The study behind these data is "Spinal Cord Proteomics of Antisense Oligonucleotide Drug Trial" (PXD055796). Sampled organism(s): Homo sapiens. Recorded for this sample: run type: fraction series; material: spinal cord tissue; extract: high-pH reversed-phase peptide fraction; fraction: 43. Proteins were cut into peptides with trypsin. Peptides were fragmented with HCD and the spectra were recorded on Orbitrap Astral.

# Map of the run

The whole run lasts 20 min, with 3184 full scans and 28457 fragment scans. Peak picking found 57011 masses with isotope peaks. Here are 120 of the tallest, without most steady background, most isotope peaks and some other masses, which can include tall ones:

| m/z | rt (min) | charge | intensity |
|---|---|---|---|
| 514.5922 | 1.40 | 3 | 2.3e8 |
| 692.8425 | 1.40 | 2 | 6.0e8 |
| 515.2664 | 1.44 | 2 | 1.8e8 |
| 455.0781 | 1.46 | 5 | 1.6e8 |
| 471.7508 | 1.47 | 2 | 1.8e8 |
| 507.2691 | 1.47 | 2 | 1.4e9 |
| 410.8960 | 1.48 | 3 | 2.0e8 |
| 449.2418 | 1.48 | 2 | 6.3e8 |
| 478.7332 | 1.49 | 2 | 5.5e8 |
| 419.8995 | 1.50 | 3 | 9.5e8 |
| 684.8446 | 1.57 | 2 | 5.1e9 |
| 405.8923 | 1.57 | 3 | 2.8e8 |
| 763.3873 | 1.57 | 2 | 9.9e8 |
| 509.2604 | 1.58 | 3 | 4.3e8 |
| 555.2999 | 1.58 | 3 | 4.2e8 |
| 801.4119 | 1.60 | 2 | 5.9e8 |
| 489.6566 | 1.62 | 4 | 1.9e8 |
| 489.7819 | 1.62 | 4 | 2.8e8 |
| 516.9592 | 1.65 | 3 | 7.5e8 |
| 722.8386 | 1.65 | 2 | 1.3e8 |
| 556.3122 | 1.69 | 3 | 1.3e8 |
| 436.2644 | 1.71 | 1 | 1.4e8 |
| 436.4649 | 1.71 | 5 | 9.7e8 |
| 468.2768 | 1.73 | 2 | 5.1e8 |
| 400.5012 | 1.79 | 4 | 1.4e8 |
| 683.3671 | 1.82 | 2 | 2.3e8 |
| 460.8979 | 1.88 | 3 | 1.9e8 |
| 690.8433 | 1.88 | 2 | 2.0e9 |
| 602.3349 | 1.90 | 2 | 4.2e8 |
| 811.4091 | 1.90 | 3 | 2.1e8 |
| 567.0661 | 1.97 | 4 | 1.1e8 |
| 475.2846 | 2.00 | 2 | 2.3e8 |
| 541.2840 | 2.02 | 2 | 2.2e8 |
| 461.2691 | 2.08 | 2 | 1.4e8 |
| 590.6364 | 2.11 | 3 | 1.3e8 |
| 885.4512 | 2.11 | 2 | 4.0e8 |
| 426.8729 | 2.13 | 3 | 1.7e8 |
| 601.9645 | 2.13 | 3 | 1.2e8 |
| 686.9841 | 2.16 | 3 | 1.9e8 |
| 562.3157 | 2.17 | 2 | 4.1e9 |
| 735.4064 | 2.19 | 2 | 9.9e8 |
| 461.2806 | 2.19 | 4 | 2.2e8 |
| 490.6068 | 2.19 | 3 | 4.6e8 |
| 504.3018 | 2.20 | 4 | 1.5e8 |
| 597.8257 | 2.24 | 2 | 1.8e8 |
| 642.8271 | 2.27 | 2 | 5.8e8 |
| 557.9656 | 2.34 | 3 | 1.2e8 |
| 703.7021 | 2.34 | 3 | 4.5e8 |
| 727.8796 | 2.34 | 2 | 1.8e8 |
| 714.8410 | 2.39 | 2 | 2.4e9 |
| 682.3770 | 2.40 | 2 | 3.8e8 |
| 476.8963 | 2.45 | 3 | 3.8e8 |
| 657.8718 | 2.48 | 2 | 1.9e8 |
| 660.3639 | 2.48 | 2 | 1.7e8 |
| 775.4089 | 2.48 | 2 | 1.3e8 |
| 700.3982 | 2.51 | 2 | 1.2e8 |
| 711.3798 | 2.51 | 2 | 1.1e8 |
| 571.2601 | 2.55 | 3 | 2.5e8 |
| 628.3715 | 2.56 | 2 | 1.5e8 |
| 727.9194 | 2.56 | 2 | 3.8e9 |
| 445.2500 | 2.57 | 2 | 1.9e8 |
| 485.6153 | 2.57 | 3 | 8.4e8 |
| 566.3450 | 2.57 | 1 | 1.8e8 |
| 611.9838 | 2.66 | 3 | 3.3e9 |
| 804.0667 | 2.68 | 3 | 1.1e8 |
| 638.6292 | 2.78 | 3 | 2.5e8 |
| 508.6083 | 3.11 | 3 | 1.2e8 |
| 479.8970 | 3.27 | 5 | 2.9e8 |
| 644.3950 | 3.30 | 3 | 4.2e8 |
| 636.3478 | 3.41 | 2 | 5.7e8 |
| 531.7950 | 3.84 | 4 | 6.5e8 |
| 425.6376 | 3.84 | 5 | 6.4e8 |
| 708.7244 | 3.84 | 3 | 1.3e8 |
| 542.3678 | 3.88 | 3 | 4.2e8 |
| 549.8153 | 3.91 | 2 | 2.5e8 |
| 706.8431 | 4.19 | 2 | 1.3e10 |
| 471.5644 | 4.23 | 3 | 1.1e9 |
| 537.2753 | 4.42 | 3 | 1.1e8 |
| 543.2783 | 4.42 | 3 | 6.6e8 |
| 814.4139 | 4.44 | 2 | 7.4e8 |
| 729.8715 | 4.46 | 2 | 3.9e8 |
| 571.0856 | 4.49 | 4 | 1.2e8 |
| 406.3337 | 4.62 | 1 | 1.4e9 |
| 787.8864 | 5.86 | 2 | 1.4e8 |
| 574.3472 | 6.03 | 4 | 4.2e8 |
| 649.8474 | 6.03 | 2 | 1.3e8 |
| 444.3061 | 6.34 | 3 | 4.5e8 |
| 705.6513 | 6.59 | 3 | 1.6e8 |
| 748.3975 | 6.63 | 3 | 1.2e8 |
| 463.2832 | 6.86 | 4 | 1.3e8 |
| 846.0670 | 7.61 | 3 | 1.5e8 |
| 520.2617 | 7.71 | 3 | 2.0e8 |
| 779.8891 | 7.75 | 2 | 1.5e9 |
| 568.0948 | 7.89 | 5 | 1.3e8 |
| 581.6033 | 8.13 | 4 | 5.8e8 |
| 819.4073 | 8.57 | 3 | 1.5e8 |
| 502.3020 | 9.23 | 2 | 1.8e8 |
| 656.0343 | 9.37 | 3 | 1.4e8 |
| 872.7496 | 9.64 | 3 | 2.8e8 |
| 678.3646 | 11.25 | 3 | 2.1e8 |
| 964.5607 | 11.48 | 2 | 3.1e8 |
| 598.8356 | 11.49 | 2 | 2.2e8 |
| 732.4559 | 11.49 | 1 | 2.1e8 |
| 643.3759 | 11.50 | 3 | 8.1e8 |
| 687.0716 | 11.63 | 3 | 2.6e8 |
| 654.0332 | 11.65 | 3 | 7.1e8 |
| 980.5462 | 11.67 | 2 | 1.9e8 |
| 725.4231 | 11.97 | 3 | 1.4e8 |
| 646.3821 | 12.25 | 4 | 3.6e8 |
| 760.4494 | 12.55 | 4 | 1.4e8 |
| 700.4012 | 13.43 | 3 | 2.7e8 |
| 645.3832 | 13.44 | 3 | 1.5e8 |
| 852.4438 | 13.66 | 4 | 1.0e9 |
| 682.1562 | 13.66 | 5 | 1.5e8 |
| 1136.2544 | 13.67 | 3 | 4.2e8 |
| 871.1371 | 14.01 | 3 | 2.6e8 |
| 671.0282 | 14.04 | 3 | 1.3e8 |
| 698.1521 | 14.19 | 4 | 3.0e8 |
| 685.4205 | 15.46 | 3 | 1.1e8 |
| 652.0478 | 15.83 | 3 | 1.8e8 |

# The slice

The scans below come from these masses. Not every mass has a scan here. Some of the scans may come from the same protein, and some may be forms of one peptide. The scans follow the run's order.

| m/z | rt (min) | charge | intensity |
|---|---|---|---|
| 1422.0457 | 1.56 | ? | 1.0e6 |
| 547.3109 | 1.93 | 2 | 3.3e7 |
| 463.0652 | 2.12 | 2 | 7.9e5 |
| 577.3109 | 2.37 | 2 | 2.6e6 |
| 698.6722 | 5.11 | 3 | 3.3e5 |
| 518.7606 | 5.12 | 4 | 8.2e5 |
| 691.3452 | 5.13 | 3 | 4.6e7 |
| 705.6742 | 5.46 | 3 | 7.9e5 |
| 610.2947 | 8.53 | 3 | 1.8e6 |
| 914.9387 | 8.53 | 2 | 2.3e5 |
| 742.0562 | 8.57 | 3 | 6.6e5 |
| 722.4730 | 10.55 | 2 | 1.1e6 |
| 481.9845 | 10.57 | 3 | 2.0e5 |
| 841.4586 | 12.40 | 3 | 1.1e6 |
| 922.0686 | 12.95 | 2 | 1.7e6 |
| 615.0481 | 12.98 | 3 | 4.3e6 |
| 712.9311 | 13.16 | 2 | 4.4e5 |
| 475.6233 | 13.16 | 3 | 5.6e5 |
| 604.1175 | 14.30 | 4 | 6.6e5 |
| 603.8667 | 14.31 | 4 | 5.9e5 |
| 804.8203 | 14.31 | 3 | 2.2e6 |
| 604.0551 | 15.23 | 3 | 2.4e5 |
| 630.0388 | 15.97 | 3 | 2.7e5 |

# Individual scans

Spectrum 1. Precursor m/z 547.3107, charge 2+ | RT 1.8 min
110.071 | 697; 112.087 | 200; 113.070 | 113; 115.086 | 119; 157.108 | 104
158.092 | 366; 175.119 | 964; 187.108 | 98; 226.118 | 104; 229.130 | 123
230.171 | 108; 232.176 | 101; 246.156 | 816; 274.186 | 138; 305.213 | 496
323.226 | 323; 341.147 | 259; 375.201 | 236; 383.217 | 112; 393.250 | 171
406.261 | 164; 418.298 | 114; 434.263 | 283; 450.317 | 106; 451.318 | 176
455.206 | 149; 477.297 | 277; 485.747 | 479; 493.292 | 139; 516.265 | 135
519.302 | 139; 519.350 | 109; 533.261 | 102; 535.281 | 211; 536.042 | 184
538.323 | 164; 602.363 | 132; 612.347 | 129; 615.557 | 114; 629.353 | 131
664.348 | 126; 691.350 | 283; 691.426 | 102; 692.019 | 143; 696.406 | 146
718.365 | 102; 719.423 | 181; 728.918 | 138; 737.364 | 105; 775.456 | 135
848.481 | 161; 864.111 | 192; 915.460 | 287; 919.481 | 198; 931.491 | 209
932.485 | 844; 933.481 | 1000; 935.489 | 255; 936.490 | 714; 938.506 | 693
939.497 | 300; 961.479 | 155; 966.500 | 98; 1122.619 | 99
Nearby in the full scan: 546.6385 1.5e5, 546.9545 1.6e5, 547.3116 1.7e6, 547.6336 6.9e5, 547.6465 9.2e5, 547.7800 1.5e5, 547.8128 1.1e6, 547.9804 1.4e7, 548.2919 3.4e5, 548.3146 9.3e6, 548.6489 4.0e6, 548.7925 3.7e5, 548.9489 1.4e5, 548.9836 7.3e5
Assignment: [TMTpro]-ATLEEAR
Confidence in the match: fair
Source protein: Puromycin-sensitive aminopeptidase (NPEPPS, P55786), if the peptide is right
Fragment assignments: 175.119 [y1], 246.156 [y2], 375.201 [y3], 718.365 [y6], 477.297 [b2], 719.423 [b4], 848.481 [b5], 157.108 [y1-H2O], 158.092 [y1-NH3], 229.130 [y2-NH3], 691.426 [a4], 112.087 [immonium R-NH3], 305.213 [whole tag]

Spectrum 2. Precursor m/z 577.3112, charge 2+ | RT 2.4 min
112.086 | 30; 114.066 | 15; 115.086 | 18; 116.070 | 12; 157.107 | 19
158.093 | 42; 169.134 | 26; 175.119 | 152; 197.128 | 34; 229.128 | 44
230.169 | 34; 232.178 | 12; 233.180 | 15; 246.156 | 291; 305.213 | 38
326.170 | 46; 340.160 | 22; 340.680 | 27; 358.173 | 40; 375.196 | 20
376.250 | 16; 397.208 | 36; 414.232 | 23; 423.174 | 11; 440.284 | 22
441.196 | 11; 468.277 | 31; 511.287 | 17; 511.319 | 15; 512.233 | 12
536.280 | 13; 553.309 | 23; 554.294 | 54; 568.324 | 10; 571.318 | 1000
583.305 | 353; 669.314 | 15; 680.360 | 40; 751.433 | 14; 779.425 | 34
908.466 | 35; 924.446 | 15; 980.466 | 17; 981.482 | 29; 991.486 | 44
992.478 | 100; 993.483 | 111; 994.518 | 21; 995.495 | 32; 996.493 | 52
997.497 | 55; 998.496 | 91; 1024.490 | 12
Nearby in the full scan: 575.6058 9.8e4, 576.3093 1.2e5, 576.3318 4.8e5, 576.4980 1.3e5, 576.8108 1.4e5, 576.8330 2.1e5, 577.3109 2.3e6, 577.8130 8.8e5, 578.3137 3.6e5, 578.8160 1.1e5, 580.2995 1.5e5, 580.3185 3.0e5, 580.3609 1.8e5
Assignment: [TMTpro]-YDPVEAR
Confidence in the match: firm
Source protein: Microtubule-associated protein RP/EB family member 2 (MAPRE2, Q15555)
Fragment assignments: 175.119 [y1], 246.156 [y2], 375.196 [y3], 571.318 [y5], 468.277 [b1], 583.305 [b2], 680.360 [b3], 779.425 [b4], 908.466 [b5], 157.107 [y1-H2O], 158.093 [y1-NH3], 229.128 [y2-NH3], 358.173 [y3-NH3], 553.309 [y5-H2O], 554.294 [y5-NH3], 669.314 [y6-NH3], 440.284 [a1], 751.433 [a4], 169.134 [internal-PV-CO], 197.128 [internal-PV], 326.170 [internal-PVE], 397.208 [internal-PVEA], 441.196 [internal-DPVE], 112.086 [immonium R-NH3], 305.213 [whole tag]

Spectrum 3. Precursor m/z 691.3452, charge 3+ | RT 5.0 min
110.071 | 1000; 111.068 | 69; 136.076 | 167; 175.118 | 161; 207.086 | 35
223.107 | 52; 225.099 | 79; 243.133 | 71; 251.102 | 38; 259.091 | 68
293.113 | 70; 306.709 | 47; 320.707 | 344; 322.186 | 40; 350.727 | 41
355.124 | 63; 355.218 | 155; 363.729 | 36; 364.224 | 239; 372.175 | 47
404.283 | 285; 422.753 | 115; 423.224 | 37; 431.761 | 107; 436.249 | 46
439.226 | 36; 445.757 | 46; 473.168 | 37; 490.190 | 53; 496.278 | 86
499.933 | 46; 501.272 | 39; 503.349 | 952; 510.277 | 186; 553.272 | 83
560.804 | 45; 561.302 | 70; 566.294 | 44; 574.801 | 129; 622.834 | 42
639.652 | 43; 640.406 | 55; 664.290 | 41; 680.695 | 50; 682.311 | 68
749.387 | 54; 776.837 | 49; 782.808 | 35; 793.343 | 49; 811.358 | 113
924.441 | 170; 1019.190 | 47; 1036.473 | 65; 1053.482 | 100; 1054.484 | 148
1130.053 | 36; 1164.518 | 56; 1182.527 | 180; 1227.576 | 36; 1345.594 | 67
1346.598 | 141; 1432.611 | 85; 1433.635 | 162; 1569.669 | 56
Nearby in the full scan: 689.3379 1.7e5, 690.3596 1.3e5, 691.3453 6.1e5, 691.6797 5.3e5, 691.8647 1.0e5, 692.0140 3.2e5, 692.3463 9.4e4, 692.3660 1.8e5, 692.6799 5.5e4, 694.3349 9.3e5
Assignment: [TMTpro]-VVHSYEELEENYTR
Confidence in the match: firm
Source protein: Pyruvate carboxylase, mitochondrial (PC, P11498)
Fragment assignments: 175.118 [y1], 439.226 [y3], 553.272 [y4], 682.311 [y5], 811.358 [y6], 924.441 [y7], 1053.482 [y8], 1182.527 [y9], 1345.594 [y10], 1432.611 [y11], 1569.669 [y12], 404.283 [b1], 503.349 [b2], 640.406 [b3], 320.707 [b3++], 364.224 [b4++], 445.757 [b5++], 510.277 [b6++], 574.801 [b7++], 793.343 [y6-H2O], 1164.518 [y9-H2O], 664.290 [y10-H2O++], 776.837 [y12-NH3++], 355.218 [b4-H2O++], 501.272 [b6-H2O++], 207.086 [internal-HS-H2O], 223.107 [internal-SY-CO], 225.099 [internal-HS], 243.133 [internal-EL], 251.102 [internal-SY], 259.091 [internal-EE], 293.113 [internal-YE], 372.175 [internal-EEL], 110.071 [immonium H], 136.076 [immonium Y]

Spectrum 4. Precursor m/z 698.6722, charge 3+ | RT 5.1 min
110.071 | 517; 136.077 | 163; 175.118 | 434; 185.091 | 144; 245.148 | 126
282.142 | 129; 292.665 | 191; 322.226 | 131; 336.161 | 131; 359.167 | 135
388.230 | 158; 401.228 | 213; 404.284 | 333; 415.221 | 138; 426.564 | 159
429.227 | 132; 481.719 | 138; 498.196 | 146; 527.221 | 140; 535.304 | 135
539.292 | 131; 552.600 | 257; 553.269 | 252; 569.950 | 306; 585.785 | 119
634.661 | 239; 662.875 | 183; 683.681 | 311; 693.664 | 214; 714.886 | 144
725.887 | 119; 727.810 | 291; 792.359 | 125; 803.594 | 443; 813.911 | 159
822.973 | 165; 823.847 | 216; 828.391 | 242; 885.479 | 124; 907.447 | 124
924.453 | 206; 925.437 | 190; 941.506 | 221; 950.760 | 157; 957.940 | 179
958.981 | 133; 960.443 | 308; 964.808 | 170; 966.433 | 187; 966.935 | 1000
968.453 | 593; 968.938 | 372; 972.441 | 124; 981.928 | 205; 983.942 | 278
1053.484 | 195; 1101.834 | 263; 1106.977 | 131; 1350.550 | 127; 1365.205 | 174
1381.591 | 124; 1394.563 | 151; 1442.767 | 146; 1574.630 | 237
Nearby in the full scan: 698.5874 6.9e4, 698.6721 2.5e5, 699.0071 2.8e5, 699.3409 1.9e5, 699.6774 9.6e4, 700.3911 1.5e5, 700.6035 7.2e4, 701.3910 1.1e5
Against scan 3, the neutral mass is about 21.98 Da heavier. The peaks in common include that scan's b1, y1, y4, y7 and y8. Moved by the same mass, divided by the ion's charge: scan 3's b7++ to 585.785.
Assignment: [TMTpro]-VVHSYEELEENYTR + a sodium ion in place of a proton (+21.982 Da) (site open)
Confidence in the match: good
Source protein: Pyruvate carboxylase, mitochondrial (PC, P11498)
Fragment assignments: 175.118 [y1], 553.269 [y4], 924.453 [y7], 1053.484 [y8], 727.810 [y11++], 404.284 [b1], 585.785 [b7++], 828.391 [b11++], 960.443 [b13++], 1350.550 [y10-NH3], 1574.630 [y12-NH3], 110.071 [immonium H], 136.077 [immonium Y]

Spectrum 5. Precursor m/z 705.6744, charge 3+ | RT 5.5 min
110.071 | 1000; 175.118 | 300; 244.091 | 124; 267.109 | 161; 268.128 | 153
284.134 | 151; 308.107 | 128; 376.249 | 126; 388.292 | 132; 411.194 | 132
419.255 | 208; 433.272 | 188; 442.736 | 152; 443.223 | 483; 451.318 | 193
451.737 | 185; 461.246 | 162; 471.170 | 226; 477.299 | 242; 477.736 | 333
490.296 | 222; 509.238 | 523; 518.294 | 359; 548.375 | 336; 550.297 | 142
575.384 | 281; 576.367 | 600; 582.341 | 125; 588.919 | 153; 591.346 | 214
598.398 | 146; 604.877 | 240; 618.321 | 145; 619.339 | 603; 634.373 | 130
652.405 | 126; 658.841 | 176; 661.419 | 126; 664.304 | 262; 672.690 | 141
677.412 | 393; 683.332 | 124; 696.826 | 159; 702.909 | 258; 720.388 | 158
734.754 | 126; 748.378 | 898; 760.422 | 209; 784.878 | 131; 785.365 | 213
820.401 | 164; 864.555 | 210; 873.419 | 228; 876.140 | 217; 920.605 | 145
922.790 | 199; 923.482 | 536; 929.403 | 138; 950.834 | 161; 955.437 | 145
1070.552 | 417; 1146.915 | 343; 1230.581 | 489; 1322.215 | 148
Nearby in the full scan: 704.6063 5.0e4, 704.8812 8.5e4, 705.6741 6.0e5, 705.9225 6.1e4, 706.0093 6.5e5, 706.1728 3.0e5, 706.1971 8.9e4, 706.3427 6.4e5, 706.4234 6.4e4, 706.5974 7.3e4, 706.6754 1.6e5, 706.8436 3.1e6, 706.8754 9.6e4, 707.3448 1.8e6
Assignment: [TMTpro]-NAEEHC[Carbamidomethyl]FYIEETLR
Confidence in the match: firm
Source protein: EMILIN-2 (EMILIN2, Q9BXX0)
Fragment assignments: 175.118 [y1], 518.294 [y4], 760.422 [y6], 923.482 [y7], 1070.552 [y8], 1230.581 [y9], 419.255 [b1], 490.296 [b2], 619.339 [b3], 748.378 [b4], 443.223 [b5++], 591.346 [a3], 720.388 [a4], 471.170 [internal-C[Carbamidomethyl]FY], 110.071 [immonium H]

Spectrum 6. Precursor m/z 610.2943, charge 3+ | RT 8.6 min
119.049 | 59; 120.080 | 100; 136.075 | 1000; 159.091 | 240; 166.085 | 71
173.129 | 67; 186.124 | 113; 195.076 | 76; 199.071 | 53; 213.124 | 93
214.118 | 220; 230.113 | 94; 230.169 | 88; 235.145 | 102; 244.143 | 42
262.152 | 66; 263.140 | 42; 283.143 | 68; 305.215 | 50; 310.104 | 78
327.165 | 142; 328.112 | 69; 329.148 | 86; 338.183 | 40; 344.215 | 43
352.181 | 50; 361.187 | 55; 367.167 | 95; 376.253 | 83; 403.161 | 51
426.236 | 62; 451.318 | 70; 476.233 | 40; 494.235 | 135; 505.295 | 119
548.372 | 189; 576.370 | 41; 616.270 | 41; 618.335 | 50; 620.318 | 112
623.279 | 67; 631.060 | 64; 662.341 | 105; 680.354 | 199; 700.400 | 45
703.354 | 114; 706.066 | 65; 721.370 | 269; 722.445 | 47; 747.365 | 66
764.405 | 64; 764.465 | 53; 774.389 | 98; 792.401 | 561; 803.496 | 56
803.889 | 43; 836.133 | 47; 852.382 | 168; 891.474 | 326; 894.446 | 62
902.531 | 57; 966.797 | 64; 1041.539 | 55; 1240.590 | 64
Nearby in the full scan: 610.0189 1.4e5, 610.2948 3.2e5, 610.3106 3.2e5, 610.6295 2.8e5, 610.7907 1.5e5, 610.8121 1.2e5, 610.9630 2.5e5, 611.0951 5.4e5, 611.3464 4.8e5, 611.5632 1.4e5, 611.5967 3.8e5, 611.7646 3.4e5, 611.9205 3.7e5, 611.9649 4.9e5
Assignment: [Acetyl]-AVNVYSTSITQETMSR
Confidence in the match: firm
Source protein: Microtubule-associated protein RP/EB family member 2 (MAPRE2, Q15555)
Fragment assignments: 262.152 [y2], 494.235 [y4], 623.279 [y5], 852.382 [y7], 1240.590 [y11], 213.124 [b2], 327.165 [b3], 426.236 [b4], 244.143 [y2-H2O], 476.233 [y4-H2O], 367.167 [y6-H2O++], 136.075 [immonium Y]

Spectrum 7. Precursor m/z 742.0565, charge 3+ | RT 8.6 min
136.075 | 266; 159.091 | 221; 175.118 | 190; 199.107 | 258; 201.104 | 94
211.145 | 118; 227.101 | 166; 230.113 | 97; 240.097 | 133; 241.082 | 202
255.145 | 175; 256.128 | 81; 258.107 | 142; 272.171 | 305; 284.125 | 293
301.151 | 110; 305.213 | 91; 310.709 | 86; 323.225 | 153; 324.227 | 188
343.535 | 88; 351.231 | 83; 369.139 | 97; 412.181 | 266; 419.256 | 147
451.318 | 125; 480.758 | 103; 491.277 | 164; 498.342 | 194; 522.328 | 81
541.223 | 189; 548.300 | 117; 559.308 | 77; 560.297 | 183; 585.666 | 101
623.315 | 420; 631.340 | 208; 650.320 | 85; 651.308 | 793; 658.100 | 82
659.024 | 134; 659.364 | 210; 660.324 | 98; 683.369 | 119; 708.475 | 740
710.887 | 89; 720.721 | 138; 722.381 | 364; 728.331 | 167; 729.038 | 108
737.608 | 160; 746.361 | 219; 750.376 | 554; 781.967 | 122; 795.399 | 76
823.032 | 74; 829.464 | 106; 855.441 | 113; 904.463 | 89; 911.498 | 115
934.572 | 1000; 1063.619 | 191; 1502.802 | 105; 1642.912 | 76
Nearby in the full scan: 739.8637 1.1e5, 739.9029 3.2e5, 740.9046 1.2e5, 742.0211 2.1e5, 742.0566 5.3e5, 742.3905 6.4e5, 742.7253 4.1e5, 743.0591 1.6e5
Assignment: [TMTpro]-GEC[Carbamidomethyl]VPGEQEPEPILIPR
Confidence in the match: firm
Source protein: Protein AMBP (AMBP, P02760)
Fragment assignments: 175.118 [y1], 272.171 [y2], 498.342 [y4], 708.475 [y6], 419.256 [y7++], 934.572 [y8], 1063.619 [y9], 491.277 [b2], 651.308 [b3], 750.376 [b4], 904.463 [b6], 255.145 [y2-NH3], 623.315 [a3], 722.381 [a4], 199.107 [internal-EP-CO], 211.145 [internal-PI], 227.101 [internal-EP], 230.113 [internal-EQ-CO], 240.097 [internal-EQ-H2O], 258.107 [internal-EQ], 284.125 [internal-PGE], 324.227 [internal-PIL], 412.181 [internal-PGEQ], 541.223 [internal-PGEQE], 305.213 [whole tag]

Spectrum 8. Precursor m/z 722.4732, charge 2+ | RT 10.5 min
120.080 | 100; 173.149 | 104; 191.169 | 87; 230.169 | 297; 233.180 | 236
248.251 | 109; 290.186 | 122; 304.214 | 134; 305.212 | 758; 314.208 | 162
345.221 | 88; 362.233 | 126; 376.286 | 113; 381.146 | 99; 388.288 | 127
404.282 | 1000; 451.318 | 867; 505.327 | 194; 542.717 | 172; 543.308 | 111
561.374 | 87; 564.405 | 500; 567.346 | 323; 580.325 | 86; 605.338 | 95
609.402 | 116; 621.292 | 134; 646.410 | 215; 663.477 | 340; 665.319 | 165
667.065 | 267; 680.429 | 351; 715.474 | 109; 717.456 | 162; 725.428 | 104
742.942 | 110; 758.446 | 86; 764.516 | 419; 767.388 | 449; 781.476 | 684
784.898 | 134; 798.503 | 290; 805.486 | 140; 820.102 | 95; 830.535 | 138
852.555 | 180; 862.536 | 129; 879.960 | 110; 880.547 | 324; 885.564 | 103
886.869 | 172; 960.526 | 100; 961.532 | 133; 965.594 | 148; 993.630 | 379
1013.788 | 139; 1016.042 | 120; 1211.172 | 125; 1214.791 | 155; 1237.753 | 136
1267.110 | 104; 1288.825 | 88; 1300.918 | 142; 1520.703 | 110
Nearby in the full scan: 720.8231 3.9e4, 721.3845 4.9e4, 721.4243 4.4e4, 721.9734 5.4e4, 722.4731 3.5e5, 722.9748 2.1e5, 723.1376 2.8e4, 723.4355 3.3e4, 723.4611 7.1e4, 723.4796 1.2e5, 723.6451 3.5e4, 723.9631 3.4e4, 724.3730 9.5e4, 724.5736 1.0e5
Assignment: [TMTpro]-VYLTVLK[TMTpro]
Confidence in the match: firm
Source protein: Puromycin-sensitive aminopeptidase (NPEPPS, P55786)
Fragment assignments: 451.318 [y1], 564.405 [y2], 663.477 [y3], 764.516 [y4], 404.282 [b1], 567.346 [b2], 680.429 [b3], 781.476 [b4], 880.547 [b5], 993.630 [b6], 862.536 [b5-H2O], 376.286 [a1], 852.555 [a5], 314.208 [internal-LTV], 305.212 [whole tag]

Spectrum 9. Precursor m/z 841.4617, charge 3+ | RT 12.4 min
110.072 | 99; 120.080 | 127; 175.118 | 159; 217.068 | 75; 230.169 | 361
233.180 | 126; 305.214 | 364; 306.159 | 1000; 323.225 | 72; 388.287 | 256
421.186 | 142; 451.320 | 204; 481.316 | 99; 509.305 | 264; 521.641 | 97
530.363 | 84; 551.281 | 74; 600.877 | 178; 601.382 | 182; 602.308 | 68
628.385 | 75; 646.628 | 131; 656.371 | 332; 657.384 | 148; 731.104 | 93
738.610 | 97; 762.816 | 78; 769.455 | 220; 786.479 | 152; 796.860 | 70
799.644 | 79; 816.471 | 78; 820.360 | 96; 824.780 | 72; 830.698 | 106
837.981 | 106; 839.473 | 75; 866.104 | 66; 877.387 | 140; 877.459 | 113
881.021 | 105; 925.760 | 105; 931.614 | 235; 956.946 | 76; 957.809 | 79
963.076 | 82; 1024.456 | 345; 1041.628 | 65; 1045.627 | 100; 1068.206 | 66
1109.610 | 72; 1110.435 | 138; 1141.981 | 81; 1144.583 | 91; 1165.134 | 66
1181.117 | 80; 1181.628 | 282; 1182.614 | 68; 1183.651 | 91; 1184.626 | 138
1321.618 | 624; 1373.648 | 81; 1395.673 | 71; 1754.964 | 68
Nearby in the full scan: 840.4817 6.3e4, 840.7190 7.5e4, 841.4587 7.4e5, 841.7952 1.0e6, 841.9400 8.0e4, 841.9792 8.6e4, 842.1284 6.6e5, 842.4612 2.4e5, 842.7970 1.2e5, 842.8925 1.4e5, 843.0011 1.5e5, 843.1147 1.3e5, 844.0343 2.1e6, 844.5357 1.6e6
Assignment: [TMTpro]-GFFIK[TMTpro]PTVFGGVQDDMR
Confidence in the match: firm
Source protein: Aldehyde dehydrogenase X, mitochondrial (ALDH1B1, P30837)
Fragment assignments: 175.118 [y1], 306.159 [y2], 421.186 [y3], 820.360 [y7], 877.387 [y8], 1024.456 [y9], 1321.618 [y12], 877.459 [y13++], 509.305 [b2], 656.371 [b3], 769.455 [b4], 601.382 [b5++], 530.363 [internal-K[TMTpro]P], 120.080 [immonium F], 305.214 [whole tag]

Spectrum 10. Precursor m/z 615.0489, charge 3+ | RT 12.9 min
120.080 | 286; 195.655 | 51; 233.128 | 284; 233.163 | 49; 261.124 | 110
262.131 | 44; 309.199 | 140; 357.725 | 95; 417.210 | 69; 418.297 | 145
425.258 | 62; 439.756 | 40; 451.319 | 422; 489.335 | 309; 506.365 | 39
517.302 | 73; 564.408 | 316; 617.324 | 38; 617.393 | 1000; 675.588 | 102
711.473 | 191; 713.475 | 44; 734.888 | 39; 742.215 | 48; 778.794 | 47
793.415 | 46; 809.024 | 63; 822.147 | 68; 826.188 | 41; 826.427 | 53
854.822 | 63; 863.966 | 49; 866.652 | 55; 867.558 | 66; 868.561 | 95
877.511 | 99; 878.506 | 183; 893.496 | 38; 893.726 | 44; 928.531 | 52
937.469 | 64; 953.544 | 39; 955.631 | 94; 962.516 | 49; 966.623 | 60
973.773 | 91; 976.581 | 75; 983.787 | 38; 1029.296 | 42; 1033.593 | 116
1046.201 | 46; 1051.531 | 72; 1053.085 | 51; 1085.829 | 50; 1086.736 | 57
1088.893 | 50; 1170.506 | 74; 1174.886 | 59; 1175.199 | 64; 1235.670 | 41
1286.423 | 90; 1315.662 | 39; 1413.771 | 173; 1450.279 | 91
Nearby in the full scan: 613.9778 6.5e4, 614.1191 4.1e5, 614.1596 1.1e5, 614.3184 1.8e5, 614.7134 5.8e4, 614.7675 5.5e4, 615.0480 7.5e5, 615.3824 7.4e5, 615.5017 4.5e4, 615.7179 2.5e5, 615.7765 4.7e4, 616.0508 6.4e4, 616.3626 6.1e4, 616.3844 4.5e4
Assignment: [TMTpro]-LAQPYVGVFLK[TMTpro]
Confidence in the match: firm
Source protein: Lon protease homolog, mitochondrial (LONP1, P36776)
Fragment assignments: 451.319 [y1], 564.408 [y2], 711.473 [y3], 867.558 [y5], 966.623 [y6], 418.297 [b1], 489.335 [b2], 617.393 [b3], 877.511 [b5], 976.581 [b6], 1033.593 [b7], 233.128 [internal-PY-CO], 261.124 [internal-PY], 417.210 [internal-PYVG], 120.080 [immonium F]

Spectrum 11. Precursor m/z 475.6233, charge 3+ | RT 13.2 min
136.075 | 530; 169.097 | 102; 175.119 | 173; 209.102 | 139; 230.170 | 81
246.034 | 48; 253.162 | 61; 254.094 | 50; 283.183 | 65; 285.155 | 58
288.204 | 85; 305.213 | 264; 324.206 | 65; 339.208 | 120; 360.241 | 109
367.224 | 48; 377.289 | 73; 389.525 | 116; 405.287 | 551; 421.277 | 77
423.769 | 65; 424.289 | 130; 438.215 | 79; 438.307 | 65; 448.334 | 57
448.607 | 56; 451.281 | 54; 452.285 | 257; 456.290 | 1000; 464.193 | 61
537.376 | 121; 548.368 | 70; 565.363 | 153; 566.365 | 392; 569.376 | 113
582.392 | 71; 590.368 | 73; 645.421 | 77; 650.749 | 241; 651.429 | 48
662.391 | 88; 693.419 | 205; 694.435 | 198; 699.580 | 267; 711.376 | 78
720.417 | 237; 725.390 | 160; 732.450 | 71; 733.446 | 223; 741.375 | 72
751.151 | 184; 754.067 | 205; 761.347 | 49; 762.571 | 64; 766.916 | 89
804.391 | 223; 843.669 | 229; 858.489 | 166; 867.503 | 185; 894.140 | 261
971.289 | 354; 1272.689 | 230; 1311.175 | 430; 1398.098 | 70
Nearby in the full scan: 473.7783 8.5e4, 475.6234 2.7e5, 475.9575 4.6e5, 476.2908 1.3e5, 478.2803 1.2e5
Assignment: [TMTpro]-FLQYLPAIR
Confidence in the match: firm
Source protein: Guanine nucleotide-binding protein subunit alpha-13 (GNA13, Q14344)
Fragment assignments: 175.119 [y1], 288.204 [y2], 456.290 [y4], 569.376 [y5], 732.450 [y6], 452.285 [b1], 565.363 [b2], 693.419 [b3], 424.289 [a1], 537.376 [a2], 136.075 [immonium Y], 305.213 [whole tag]

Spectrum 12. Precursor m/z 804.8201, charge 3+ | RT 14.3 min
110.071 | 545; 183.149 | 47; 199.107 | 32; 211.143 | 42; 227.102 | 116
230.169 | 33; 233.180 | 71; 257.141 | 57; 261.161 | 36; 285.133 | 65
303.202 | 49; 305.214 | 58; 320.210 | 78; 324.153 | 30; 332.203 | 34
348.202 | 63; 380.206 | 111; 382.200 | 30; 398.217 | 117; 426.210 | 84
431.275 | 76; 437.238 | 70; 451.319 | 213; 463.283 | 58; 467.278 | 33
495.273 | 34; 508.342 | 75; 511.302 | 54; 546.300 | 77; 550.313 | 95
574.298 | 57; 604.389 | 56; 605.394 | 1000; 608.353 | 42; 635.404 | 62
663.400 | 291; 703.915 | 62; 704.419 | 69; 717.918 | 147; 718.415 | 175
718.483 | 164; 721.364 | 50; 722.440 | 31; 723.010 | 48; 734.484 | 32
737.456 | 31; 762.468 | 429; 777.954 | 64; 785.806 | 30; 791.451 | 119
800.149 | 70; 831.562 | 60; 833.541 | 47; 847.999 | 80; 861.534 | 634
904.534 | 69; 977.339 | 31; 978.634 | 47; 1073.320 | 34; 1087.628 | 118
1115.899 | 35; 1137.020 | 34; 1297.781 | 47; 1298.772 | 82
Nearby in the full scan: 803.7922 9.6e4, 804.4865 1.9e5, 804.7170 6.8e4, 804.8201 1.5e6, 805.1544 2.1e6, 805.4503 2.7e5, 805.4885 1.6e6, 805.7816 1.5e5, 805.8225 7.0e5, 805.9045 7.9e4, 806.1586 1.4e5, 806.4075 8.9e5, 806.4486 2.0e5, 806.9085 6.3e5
Assignment: [TMTpro]-GTSIVVPEPLHFLLPGK[TMTpro]
Confidence in the match: firm
Source protein: Ufm1-specific protease 2 (UFSP2, Q9NUQ7)
Fragment assignments: 451.319 [y1], 508.342 [y2], 605.394 [y3], 303.202 [y3++], 718.483 [y4], 831.562 [y5], 978.634 [y6], 463.283 [b2], 550.313 [b3], 663.400 [b4], 762.468 [b5], 861.534 [b6], 1087.628 [b8], 1297.781 [b10], 717.918 [b11++], 791.451 [b12++], 847.999 [b13++], 904.534 [b14++], 635.404 [a4], 833.541 [a6], 183.149 [internal-PL-CO], 199.107 [internal-PE-CO], 211.143 [internal-PL], 227.102 [internal-PE], 257.141 [internal-HF-CO], 261.161 [internal-FL], 285.133 [internal-HF], 324.153 [internal-PEP], 348.202 [internal-PLH], 398.217 [internal-LHF], 437.238 [internal-PEPL], 495.273 [internal-PLHF], 511.302 [internal-LHFL], 574.298 [internal-PEPLH], 608.353 [internal-PLHFL], 721.364 [internal-PEPLHF], 110.071 [immonium H], 305.214 [whole tag], 718.415 [b11++ isotope]

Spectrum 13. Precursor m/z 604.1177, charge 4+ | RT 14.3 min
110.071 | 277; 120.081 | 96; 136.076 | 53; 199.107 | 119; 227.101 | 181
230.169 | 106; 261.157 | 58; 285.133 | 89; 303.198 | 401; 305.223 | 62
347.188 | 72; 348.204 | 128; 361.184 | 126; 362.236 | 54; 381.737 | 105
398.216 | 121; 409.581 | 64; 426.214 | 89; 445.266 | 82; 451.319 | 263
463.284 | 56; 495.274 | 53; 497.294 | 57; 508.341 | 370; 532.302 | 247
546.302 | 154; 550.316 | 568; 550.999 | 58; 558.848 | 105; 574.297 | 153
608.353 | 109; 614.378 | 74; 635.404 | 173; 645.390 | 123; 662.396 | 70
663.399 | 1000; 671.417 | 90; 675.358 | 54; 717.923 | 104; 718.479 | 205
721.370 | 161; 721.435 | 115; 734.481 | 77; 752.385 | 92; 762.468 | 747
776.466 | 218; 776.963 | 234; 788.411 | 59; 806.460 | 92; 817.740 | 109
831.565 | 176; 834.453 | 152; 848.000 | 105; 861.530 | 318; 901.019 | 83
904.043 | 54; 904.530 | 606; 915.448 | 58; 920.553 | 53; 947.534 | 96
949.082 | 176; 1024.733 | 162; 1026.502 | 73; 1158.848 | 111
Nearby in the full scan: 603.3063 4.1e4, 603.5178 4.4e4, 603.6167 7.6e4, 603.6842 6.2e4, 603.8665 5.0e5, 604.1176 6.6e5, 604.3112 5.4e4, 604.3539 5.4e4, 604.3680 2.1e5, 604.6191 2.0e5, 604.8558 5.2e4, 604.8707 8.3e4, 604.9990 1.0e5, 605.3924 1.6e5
Assignment: [TMTpro]-GTSIVVPEPLHFLLPGK[TMTpro] selected as M+1
Confidence in the match: firm
Source protein: Ufm1-specific protease 2 (UFSP2, Q9NUQ7)
Fragment assignments: 451.319 [y1], 508.341 [y2], 303.198 [y3++], 718.479 [y4], 831.565 [y5], 776.466 [y11++], 550.999 [y12+++], 362.236 [b1], 463.284 [b2], 550.316 [b3], 663.399 [b4], 762.468 [b5], 861.530 [b6], 717.923 [b11++], 848.000 [b13++], 904.530 [b14++], 445.266 [b2-H2O], 532.302 [b3-H2O], 645.390 [b4-H2O], 635.404 [a4], 199.107 [internal-PE-CO], 227.101 [internal-PE], 261.157 [internal-FL], 285.133 [internal-HF], 348.204 [internal-PLH], 398.216 [internal-LHF], 495.274 [internal-PLHF], 574.297 [internal-PEPLH], 608.353 [internal-PLHFL], 721.370 [internal-PEPLHF], 721.435 [internal-PLHFLL], 110.071 [immonium H], 120.081 [immonium F], 776.963 [y11++ isotope]

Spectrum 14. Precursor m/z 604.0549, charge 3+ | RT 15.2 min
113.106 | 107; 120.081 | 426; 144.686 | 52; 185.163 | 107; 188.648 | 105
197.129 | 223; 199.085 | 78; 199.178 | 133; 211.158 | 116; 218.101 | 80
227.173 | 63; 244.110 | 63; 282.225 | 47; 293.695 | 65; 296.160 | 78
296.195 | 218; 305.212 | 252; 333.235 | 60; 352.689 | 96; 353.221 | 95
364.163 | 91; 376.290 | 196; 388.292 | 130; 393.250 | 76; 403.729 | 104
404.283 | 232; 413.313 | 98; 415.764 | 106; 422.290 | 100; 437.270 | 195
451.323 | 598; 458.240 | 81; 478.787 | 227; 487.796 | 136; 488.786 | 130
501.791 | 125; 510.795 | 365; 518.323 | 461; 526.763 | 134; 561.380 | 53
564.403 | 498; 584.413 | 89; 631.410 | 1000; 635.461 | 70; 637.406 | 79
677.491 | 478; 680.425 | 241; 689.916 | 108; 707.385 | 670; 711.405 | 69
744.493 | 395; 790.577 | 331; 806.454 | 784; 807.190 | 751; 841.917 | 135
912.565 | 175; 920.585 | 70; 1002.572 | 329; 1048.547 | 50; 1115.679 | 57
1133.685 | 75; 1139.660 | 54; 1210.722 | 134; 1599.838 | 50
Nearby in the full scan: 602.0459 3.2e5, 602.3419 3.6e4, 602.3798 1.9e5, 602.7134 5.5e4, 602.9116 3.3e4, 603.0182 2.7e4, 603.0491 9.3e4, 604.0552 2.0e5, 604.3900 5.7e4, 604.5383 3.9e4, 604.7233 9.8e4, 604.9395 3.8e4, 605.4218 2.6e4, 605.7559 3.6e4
Assignment: [TMTpro]-LSSDVLTLLIK[TMTpro]
Confidence in the match: firm
Source protein: Lon protease homolog, mitochondrial (LONP1, P36776)
Fragment assignments: 451.323 [y1], 564.403 [y2], 677.491 [y3], 790.577 [y4], 707.385 [b4], 806.454 [b5], 1133.685 [b8], 1002.572 [b7-H2O], 1115.679 [b8-H2O]

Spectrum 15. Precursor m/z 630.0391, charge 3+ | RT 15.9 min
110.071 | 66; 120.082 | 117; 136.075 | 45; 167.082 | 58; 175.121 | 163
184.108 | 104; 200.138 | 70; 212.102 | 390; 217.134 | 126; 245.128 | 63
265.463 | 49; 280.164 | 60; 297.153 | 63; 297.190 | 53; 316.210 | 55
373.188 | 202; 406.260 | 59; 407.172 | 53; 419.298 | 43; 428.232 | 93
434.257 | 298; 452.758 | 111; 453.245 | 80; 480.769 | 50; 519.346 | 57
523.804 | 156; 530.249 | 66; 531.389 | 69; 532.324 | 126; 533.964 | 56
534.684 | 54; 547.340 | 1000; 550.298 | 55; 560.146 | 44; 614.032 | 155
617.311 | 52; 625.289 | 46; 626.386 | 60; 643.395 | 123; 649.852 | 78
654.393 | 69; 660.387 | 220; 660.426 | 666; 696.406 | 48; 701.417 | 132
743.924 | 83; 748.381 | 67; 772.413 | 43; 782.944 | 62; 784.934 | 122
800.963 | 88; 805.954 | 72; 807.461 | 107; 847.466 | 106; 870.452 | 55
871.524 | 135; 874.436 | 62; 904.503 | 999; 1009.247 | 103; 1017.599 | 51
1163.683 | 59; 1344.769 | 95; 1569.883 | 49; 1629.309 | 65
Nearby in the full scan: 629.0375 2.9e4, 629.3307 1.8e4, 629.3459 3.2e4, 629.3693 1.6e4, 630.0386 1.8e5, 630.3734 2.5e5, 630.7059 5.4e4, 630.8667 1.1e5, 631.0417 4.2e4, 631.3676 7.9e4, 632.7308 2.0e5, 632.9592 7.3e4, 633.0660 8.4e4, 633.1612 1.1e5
Assignment: [TMTpro]-ELIPNIPFQMLLR
Confidence in the match: firm
Source protein: Pyruvate carboxylase, mitochondrial (PC, P11498)
Fragment assignments: 175.121 [y1], 532.324 [y4], 660.387 [y5], 807.461 [y6], 904.503 [y7], 452.758 [y7++], 1017.599 [y8], 434.257 [b1], 547.340 [b2], 660.426 [b3], 871.524 [b5], 406.260 [a1], 519.346 [a2], 184.108 [internal-PN-CO], 212.102 [internal-PN], 217.134 [internal-PF-CO], 245.128 [internal-PF], 373.188 [internal-PFQ], 407.172 [internal-FQM], 617.311 [internal-PFQML], 120.082 [immonium F]

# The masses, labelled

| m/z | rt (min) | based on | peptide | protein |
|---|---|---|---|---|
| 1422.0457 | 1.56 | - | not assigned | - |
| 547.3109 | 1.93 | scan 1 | [TMTpro]-ATLEEAR (uncertain) | NPEPPS, if the peptide is right |
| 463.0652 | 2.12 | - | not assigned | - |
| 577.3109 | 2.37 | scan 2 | [TMTpro]-YDPVEAR | MAPRE2 |
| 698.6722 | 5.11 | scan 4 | [TMTpro]-VVHSYEELEENYTR, carrying a sodium ion in place of a proton (+21.982 Da) at an undetermined site | PC |
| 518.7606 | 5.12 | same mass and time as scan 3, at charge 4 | [TMTpro]-VVHSYEELEENYTR | PC |
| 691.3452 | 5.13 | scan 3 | [TMTpro]-VVHSYEELEENYTR | PC |
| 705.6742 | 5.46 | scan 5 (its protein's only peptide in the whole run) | [TMTpro]-NAEEHC[Carbamidomethyl]FYIEETLR | EMILIN2 (rests on one peptide) |
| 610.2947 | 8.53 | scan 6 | [Acetyl]-AVNVYSTSITQETMSR | MAPRE2 |
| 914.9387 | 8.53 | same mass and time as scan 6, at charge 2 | [Acetyl]-AVNVYSTSITQETMSR | MAPRE2 |
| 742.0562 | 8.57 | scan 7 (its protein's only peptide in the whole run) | [TMTpro]-GEC[Carbamidomethyl]VPGEQEPEPILIPR | AMBP (rests on one peptide) |
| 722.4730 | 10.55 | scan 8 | [TMTpro]-VYLTVLK[TMTpro] | NPEPPS |
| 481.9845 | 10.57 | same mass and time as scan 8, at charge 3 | [TMTpro]-VYLTVLK[TMTpro] | NPEPPS |
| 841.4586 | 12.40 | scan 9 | [TMTpro]-GFFIK[TMTpro]PTVFGGVQDDMR | ALDH1B1 |
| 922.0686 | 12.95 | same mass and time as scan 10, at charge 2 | [TMTpro]-LAQPYVGVFLK[TMTpro] | LONP1 |
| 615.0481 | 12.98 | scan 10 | [TMTpro]-LAQPYVGVFLK[TMTpro] | LONP1 |
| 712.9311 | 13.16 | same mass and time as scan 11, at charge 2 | [TMTpro]-FLQYLPAIR | GNA13 |
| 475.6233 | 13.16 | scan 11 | [TMTpro]-FLQYLPAIR | GNA13 |
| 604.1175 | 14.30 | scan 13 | [TMTpro]-GTSIVVPEPLHFLLPGK[TMTpro] selected as M+1 | UFSP2 |
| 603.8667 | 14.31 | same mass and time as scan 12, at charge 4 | [TMTpro]-GTSIVVPEPLHFLLPGK[TMTpro] | UFSP2 |
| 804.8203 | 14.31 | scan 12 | [TMTpro]-GTSIVVPEPLHFLLPGK[TMTpro] | UFSP2 |
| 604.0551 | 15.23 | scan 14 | [TMTpro]-LSSDVLTLLIK[TMTpro] | LONP1 |
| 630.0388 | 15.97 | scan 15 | [TMTpro]-ELIPNIPFQMLLR | PC |

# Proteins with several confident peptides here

- Scans 2 and 6: 2 peptides of Microtubule-associated protein RP/EB family member 2 (MAPRE2, Q15555). These scans cover residues 45-60 and 167-173 of its 327 residues.
- Scans 3, 4 and 15: 2 peptides of Pyruvate carboxylase, mitochondrial (PC, P11498). These scans cover residues 206-219 and 632-644 of its 1178 residues.
- Scans 10 and 14: 2 peptides of Lon protease homolog, mitochondrial (LONP1, P36776). These scans cover residues 159-169 and 691-701 of its 959 residues.